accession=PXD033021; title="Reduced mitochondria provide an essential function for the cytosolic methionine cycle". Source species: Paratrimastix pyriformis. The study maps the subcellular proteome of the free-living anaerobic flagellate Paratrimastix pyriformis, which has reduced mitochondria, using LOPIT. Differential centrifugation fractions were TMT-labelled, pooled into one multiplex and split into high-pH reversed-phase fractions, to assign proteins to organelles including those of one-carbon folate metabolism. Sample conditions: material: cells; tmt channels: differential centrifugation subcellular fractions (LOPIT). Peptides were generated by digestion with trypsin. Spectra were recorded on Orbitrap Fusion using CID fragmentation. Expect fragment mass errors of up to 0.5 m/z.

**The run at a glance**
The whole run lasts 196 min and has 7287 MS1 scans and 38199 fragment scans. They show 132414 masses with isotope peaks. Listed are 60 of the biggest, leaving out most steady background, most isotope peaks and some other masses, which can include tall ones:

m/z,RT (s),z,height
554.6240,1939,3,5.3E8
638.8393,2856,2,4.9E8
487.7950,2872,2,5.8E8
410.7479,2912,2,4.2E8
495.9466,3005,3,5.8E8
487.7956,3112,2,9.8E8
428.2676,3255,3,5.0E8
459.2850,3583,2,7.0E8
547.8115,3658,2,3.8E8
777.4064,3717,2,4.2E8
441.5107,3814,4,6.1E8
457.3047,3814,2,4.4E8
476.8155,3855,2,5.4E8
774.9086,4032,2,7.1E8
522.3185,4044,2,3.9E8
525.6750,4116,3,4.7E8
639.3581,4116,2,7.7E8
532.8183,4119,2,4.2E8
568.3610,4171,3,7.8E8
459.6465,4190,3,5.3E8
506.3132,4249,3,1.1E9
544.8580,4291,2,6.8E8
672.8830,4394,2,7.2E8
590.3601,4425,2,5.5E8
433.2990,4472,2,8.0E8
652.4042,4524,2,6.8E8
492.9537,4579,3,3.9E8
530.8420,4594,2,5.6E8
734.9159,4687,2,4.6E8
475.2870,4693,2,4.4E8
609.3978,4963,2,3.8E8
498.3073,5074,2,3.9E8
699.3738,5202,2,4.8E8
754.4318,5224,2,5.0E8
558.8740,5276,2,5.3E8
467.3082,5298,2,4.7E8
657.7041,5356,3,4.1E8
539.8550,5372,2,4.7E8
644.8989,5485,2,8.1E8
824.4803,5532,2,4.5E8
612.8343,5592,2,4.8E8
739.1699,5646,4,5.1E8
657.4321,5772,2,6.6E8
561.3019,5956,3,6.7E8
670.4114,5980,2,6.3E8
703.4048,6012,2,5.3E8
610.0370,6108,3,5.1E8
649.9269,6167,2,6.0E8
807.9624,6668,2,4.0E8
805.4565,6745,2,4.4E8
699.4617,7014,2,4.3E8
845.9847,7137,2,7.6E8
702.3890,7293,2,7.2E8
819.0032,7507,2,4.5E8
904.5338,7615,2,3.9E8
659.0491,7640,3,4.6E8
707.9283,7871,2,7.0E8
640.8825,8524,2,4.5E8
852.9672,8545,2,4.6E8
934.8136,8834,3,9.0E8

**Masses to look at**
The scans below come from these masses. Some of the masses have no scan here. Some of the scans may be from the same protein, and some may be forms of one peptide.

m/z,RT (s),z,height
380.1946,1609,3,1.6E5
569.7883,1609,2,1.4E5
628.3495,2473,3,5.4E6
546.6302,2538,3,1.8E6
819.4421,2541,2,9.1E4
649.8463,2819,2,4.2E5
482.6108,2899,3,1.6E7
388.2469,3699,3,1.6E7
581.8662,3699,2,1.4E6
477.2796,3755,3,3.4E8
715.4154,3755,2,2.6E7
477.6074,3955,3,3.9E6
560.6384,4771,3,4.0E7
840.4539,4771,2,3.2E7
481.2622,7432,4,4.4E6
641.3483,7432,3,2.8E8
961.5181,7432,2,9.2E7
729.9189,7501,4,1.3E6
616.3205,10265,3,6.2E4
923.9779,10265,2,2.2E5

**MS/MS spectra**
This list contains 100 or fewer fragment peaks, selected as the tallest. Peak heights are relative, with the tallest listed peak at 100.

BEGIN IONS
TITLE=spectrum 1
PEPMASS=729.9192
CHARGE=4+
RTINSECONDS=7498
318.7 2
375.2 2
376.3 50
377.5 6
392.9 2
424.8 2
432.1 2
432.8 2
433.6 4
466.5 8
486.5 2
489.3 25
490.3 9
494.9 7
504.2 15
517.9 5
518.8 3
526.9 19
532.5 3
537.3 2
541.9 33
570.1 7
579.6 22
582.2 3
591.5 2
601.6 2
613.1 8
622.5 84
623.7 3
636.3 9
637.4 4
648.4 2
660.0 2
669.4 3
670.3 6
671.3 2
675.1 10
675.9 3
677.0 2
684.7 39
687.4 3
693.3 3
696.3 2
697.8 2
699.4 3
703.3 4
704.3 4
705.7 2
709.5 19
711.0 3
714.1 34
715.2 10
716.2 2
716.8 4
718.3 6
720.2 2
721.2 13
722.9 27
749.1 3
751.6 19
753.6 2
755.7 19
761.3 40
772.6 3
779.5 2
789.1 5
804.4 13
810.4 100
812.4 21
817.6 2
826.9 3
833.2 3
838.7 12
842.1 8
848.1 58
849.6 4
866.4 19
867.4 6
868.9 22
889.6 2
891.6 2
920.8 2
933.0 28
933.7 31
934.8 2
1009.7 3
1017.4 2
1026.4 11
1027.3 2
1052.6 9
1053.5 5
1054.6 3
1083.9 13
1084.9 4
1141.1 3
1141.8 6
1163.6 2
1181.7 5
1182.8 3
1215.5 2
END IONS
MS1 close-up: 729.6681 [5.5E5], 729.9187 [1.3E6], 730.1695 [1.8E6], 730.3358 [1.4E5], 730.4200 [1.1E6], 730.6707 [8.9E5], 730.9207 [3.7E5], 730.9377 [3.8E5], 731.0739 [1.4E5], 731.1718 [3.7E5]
Proposed peptide: (+229.16)-LK(+229.16)YPIEHGIILEWDDM(+15.99)LK(+229.16) (prob. 99%)
Ion assignments:
376.3  y1
377.5  y1 13C
489.3  y2
490.3  y2 13C
504.2  b9+++
526.9  y6++
541.9  b10+++
579.6  b11+++
622.5  b12+++
636.3  y3
637.4  y3 13C
684.7  b13+++
722.9  b14+++
751.6  y4
755.7  b9++
761.3  y10++ or b15+++
810.4  b16+++
812.4  b10++
848.1  b17+++
866.4  y5
867.4  y5 13C
868.9  b11++
933.0  b12++
1026.4  b13++
1052.6  y6
1053.5  y6 13C
1083.9  b14++
1141.1  b15++
1181.7  y7
1182.8  y7 13C

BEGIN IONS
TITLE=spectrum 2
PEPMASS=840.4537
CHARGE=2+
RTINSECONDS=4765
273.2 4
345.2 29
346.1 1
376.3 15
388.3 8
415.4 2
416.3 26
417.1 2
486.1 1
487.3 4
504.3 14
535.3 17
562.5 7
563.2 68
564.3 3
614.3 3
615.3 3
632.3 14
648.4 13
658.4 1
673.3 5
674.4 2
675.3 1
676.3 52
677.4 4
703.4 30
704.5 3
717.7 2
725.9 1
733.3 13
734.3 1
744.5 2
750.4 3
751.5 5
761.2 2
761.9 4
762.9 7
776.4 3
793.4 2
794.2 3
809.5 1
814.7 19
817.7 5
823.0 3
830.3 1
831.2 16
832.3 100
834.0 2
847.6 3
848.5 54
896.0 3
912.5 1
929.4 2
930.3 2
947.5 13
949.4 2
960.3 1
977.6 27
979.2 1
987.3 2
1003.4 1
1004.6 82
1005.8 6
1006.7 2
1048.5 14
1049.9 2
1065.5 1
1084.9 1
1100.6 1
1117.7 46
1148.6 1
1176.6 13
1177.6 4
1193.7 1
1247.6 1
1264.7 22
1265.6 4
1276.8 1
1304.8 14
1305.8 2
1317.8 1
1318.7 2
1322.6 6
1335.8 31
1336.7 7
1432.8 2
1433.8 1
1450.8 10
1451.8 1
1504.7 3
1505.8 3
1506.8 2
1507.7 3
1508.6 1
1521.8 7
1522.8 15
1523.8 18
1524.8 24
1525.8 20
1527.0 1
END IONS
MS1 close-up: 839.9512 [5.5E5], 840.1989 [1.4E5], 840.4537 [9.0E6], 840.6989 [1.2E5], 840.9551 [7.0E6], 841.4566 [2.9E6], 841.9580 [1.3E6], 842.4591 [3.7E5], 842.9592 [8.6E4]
Proposed peptide: (+229.16)-DAFIGDEAQQK(+229.16) (prob. 99%)
Ion assignments:
345.2  b1
376.3  y1
388.3  a2
416.3  b2
417.1  b2 13C
487.3  y2-NH3
504.3  y2
535.3  a3
563.2  b3
564.3  b3 13C
614.3  y3-H2O
615.3  y3-NH3
632.3  y3
648.4  a4
676.3  b4
677.4  b4 13C
703.4  y4
704.5  y4 13C
733.3  b5
734.3  b5 13C
832.3  y5
848.5  b6
947.5  y6
977.6  b7
1004.6  y7
1005.8  y7 13C
1048.5  b8
1117.7  y8
1176.6  b9
1177.6  b9 13C
1264.7  y9
1265.6  y9 13C
1304.8  b10
1305.8  b10 13C
1335.8  y10
1336.7  y10 13C

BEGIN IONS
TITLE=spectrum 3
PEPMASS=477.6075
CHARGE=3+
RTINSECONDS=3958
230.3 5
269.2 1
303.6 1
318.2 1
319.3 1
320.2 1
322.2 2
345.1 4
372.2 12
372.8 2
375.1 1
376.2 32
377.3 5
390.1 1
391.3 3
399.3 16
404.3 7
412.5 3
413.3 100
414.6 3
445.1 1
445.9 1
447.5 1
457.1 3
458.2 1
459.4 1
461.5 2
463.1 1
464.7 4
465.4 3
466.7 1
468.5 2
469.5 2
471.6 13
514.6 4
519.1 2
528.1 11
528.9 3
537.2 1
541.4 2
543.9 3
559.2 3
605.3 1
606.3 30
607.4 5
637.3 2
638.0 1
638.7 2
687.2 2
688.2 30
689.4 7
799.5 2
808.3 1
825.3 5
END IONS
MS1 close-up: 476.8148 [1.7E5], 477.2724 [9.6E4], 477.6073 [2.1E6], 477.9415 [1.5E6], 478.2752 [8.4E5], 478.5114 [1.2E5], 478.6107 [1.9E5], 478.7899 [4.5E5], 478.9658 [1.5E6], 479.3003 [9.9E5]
Proposed peptide: (+229.16)-DLTQ(+0.98)HMVK(+229.16) (prob. 98%)
Ion assignments:
345.1  b1
372.2  y4++
376.2  y1
377.3  y1 13C
413.3  b5++
471.6  parent-H2O+++
528.1  b7++
543.9  y7++
559.2  b3
606.3  y3
607.4  y3 13C
688.2  b4
689.4  b4 13C
825.3  b5

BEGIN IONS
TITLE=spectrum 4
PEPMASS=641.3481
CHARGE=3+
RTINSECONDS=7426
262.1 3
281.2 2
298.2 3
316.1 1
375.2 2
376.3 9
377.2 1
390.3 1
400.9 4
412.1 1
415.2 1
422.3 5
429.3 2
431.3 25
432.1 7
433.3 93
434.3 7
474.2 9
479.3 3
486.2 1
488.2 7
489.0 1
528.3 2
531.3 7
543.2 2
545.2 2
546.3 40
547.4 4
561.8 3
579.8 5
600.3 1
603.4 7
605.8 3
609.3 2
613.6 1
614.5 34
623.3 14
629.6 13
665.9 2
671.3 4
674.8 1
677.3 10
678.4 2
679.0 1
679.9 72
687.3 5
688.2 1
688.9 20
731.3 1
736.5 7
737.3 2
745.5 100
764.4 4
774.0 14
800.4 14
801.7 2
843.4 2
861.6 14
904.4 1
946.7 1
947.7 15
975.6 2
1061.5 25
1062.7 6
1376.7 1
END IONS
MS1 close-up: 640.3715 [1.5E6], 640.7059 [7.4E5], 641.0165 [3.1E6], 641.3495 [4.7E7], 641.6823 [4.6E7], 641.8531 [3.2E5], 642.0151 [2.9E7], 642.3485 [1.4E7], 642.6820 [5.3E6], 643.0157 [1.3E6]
Proposed peptide: (+229.16)-C(+57.02)PEALFNPSMIGK(+229.16) (prob. 99%)
Ion assignments:
376.3  y1
377.2  y1 13C
422.3  y6-H2O++
431.3  y6++
433.3  y2
434.3  y2 13C
474.2  b6++
479.3  y7-H2O++
488.2  y7++
531.3  b7++
546.3  y3
547.4  y3 13C
561.8  y8++
579.8  b8++
609.3  y9-H2O++
614.5  b9-H2O++
623.3  b9++
677.3  y4
678.4  y4 13C
679.9  b10-H2O++
687.3  b4
688.2  b4 13C
688.9  b10++
736.5  b11-H2O++
745.5  b11++
764.4  y5
774.0  b12++
800.4  b5
843.4  y6-H2O
861.6  y6
975.6  y7
1061.5  b7

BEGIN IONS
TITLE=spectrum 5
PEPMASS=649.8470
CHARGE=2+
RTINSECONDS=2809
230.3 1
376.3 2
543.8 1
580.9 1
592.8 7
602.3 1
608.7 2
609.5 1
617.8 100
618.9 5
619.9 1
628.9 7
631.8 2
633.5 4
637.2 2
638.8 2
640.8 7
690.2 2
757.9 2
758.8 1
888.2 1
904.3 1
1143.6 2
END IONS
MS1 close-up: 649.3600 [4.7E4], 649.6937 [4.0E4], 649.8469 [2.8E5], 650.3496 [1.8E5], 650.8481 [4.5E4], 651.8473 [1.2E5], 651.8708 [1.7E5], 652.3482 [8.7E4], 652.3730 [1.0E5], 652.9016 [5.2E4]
Proposed peptide: (+229.16)-TMM(+15.99)GAGEK(+229.16) (prob. 35%); else (+229.16)-TM(+15.99)MGAGEK(+229.16) (prob. 30%)
Ion assignments for the first candidate:
376.3  y1
633.5  y4
640.8  parent-H2O++

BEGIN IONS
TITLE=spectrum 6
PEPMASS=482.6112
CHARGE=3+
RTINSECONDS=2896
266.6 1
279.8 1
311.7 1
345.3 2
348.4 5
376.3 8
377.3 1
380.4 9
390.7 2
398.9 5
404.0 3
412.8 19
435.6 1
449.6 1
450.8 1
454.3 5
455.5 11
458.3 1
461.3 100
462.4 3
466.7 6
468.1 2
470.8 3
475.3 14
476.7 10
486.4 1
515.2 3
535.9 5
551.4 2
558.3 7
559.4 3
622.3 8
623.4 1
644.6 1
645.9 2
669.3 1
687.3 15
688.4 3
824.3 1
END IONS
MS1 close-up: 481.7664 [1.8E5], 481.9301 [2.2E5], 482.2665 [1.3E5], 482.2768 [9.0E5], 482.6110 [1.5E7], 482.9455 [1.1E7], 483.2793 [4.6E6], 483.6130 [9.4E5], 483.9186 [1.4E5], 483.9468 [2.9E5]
Compared with scan 3, this peptide measures about 15.01 Da heavier. The peaks in common include that scan's b1, b5++ and y1. Moved by the same mass, divided by the ion's charge: scan 3's b7++ to 535.9, y7++ to 551.4.
Proposed peptide: (+229.16)-DLTQHM(+15.99)VK(+229.16) (prob. 99%)
Ion assignments:
345.3  b1
376.3  y1
377.3  y1 13C
380.4  y4++
412.8  b5++
475.3  y2
476.7  parent-H2O+++
535.9  b7++
551.4  y7++
622.3  y3
623.4  y3 13C
687.3  b4
688.4  b4 13C

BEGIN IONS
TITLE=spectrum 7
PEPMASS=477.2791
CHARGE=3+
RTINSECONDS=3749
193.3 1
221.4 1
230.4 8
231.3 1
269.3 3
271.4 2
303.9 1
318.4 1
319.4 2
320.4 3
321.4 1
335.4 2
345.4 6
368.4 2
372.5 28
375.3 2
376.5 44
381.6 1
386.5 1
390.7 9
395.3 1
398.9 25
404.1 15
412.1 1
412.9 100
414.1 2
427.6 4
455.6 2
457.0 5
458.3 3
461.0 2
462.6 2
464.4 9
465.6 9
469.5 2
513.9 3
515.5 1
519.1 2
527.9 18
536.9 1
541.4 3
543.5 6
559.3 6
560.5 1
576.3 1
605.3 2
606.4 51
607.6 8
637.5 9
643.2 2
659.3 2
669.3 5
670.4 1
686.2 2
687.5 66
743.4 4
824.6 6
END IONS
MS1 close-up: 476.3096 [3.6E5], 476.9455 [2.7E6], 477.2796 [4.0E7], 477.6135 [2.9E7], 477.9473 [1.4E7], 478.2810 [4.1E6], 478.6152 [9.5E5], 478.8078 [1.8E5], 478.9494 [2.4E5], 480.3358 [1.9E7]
Against scan 3, the neutral mass is about 0.99 Da lighter. Shared peaks include scan 3's b1, b3, b5++, b7++, y1, y3, y4++ and y7++.
Proposed peptide: (+229.16)-DLTQHMVK(+229.16) (prob. 99%)
Ion assignments:
345.4  b1
372.5  y4++
376.5  y1
404.1  b5-H2O++
412.9  b5++
458.3  b2
527.9  b7++
541.4  b3-H2O
543.5  y7++
559.3  b3
560.5  b3 13C
606.4  y3
607.6  y3 13C
687.5  b4
743.4  y4
824.6  b5

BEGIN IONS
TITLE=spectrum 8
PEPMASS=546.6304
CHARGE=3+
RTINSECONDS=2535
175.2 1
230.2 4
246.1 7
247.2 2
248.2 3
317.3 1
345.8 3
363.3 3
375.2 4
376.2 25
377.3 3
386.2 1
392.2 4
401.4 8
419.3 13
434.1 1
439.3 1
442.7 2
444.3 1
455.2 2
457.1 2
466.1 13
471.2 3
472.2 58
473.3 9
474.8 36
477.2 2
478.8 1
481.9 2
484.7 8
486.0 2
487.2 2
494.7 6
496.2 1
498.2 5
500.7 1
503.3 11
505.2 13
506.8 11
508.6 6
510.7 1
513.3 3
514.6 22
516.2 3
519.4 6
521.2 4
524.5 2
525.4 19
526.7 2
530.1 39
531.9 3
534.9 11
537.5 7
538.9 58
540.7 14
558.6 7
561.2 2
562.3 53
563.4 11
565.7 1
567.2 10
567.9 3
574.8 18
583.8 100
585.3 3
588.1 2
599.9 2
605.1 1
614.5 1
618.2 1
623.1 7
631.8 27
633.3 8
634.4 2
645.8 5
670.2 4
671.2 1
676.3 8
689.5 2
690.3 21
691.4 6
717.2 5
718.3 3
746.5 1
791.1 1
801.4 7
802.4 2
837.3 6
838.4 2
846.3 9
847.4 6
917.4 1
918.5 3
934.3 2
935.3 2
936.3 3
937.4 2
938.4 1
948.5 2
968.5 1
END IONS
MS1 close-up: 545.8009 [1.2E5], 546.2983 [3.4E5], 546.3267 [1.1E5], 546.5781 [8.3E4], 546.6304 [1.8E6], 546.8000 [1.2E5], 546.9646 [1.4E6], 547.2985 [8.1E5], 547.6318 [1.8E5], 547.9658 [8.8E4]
Proposed peptide: NK(+229.16)PTMM(+15.99)GAGEK(+229.16) (prob. 99%)
Ion assignments:
345.8  y5++
376.2  y1
377.3  y1 13C
401.4  b5++
419.3  y6++
472.2  b2
473.3  b2 13C
474.8  b6++
484.7  y7++
487.2  y2-H2O
503.3  b7++
505.2  y2
538.9  b8++
540.7  parent-H2O+++
562.3  y3
563.4  y3 13C
567.2  b9++
574.8  y9-H2O++
583.8  y9++
631.8  b10++
633.3  y4
634.4  y4 13C
690.3  y5
691.4  y5 13C
801.4  b5
802.4  b5 13C
837.3  y6
838.4  y6 13C

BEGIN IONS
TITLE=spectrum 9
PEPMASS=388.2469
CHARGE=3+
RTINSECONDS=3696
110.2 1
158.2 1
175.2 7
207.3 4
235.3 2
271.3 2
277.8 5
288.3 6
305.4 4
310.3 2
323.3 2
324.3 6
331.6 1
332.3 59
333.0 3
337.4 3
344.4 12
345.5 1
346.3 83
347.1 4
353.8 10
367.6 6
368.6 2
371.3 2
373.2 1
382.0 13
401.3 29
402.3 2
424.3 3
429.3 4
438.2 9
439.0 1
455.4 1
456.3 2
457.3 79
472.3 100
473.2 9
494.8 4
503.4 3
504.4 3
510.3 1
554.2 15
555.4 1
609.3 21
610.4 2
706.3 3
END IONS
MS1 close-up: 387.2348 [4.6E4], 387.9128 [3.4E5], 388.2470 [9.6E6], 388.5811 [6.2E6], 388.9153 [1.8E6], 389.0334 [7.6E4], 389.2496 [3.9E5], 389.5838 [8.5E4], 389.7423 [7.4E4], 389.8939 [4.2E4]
Proposed peptide: (+229.16)-NLPHAILR (prob. 98%)
Ion assignments:
175.2  y1
288.3  y2
305.4  y5++
344.4  b1
346.3  b4++
353.8  y6++
382.0  b5++
401.3  y3
402.3  y3 13C
438.2  b6++
457.3  b2
472.3  y4
473.2  y4 13C
494.8  b7++
554.2  b3
555.4  b3 13C
609.3  y5
610.4  y5 13C
706.3  y6

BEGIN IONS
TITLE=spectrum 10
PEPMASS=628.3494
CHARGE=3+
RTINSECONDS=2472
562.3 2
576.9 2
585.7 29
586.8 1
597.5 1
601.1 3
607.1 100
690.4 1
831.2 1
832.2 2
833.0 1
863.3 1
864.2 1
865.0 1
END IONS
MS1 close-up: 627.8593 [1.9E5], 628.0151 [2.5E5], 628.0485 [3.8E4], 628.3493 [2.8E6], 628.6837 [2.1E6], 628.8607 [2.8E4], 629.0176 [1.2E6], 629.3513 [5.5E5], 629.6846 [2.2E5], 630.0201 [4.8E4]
Proposed peptide: (+229.16)-NK(+229.16)PTM(+15.99)M(+15.99)GAGEK(+229.16) (prob. 60%)
Ion assignments: none made

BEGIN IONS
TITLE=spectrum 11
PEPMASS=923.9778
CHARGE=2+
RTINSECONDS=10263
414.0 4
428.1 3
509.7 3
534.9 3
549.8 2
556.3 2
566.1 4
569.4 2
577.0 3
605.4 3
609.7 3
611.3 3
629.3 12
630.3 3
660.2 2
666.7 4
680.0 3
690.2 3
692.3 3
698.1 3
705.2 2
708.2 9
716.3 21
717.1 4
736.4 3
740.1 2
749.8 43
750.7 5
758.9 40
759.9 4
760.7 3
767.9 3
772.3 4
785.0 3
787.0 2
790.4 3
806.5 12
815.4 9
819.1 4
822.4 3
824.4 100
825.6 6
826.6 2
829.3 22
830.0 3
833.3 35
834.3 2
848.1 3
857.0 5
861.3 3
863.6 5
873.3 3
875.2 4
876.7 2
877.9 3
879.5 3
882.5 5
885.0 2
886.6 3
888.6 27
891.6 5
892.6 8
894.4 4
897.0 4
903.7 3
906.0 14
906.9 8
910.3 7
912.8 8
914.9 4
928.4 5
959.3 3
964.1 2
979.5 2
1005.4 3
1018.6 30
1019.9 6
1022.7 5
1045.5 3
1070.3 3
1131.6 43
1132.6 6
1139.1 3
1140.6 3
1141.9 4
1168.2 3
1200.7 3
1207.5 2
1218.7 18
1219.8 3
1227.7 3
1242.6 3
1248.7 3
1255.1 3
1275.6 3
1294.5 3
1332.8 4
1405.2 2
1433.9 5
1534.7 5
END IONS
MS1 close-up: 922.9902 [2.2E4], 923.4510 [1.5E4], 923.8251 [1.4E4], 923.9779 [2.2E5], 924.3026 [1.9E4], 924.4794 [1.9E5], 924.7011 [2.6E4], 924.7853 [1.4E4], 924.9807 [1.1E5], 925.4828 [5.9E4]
Proposed peptide: (+229.16)-DLFSNIVLSGGTTMY (prob. 99%)
Ion assignments:
605.4  b3
611.3  y6-H2O
629.3  y6
630.3  y6 13C
692.3  b4
716.3  y7
717.1  y7 13C
806.5  b5
829.3  y8
891.6  a6
928.4  y9
1018.6  b7
1131.6  b8
1132.6  b8 13C
1200.7  b9-H2O
1218.7  b9
1219.8  b9 13C
1242.6  y12
1332.8  b11
1433.9  b12

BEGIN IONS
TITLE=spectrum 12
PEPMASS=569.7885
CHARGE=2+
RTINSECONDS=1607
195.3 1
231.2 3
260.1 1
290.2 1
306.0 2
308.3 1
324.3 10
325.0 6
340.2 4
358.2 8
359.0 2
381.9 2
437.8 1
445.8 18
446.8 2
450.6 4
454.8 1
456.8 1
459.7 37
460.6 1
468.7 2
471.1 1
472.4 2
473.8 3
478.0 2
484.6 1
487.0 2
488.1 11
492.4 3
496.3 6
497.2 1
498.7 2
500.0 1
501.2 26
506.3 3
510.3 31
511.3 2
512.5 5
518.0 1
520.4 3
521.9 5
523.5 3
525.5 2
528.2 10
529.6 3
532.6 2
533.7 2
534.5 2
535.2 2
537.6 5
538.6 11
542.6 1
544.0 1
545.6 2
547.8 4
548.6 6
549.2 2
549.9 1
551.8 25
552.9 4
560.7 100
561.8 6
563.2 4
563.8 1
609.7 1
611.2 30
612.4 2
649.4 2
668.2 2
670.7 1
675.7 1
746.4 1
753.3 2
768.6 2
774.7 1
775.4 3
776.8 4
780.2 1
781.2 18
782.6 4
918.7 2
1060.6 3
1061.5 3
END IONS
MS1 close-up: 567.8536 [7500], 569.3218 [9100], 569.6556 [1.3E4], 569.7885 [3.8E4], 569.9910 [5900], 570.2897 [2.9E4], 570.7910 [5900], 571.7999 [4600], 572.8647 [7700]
Proposed peptide: (+229.16)-EHDGIHTT (prob. 99%)
Ion assignments:
340.2  y3-H2O
358.2  y3
459.7  b6++
496.3  b2
497.2  b2 13C
501.2  b7-H2O++
510.3  b7++
528.2  y5
560.7  parent-H2O++
611.2  b3
753.3  a5
781.2  b5

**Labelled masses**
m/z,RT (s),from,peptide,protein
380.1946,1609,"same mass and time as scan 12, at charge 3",(+229.16)-EHDGIHTT,Actin 2 (A0ABQ8UGT6)
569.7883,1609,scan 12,(+229.16)-EHDGIHTT,Actin 2 (A0ABQ8UGT6)
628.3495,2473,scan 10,(+229.16)-NK(+229.16)PTM(+15.99)M(+15.99)GAGEK(+229.16) (uncertain),"Actin 2 (A0ABQ8UGT6), if the peptide is right"
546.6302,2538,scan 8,NK(+229.16)PTMM(+15.99)GAGEK(+229.16),Actin 2 (A0ABQ8UGT6)
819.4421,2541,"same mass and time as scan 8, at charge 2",NK(+229.16)PTMM(+15.99)GAGEK(+229.16),Actin 2 (A0ABQ8UGT6)
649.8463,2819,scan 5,(+229.16)-TMM(+15.99)GAGEK(+229.16) (only a guess),"Actin 2 (A0ABQ8UGT6), if the peptide is right"
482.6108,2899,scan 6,(+229.16)-DLTQHM(+15.99)VK(+229.16),Actin 2 (A0ABQ8UGT6)
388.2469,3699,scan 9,(+229.16)-NLPHAILR,Actin 2 (A0ABQ8UGT6)
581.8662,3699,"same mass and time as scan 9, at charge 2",(+229.16)-NLPHAILR,Actin 2 (A0ABQ8UGT6)
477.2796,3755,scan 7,(+229.16)-DLTQHMVK(+229.16),Actin 2 (A0ABQ8UGT6)
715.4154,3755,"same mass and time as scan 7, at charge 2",(+229.16)-DLTQHMVK(+229.16),Actin 2 (A0ABQ8UGT6)
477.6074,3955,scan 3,(+229.16)-DLTQ(+0.98)HMVK(+229.16),Actin 2 (A0ABQ8UGT6)
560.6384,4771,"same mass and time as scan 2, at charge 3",(+229.16)-DAFIGDEAQQK(+229.16),Actin 2 (A0ABQ8UGT6)
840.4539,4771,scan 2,(+229.16)-DAFIGDEAQQK(+229.16),Actin 2 (A0ABQ8UGT6)
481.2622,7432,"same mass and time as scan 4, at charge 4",(+229.16)-C(+57.02)PEALFNPSMIGK(+229.16),Actin 2 (A0ABQ8UGT6)
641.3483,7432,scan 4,(+229.16)-C(+57.02)PEALFNPSMIGK(+229.16),Actin 2 (A0ABQ8UGT6)
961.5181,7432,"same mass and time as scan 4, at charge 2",(+229.16)-C(+57.02)PEALFNPSMIGK(+229.16),Actin 2 (A0ABQ8UGT6)
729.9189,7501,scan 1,(+229.16)-LK(+229.16)YPIEHGIILEWDDM(+15.99)LK(+229.16),Actin 2 (A0ABQ8UGT6)
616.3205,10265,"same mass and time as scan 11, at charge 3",(+229.16)-DLFSNIVLSGGTTMY,Actin 2 (A0ABQ8UGT6)
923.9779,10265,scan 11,(+229.16)-DLFSNIVLSGGTTMY,Actin 2 (A0ABQ8UGT6)

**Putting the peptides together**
- Scans 1, 2, 3, 4, 6, 7, 8, 9, 11 and 12: 8 peptides of Actin 2 (PAPYR_5869, A0ABQ8UGT6). These scans cover residues 127-148, 154-171, 257-264, 271-278, 344-364 and 379-393 of its 462 residues. Scans 5 and 10 may belong here too.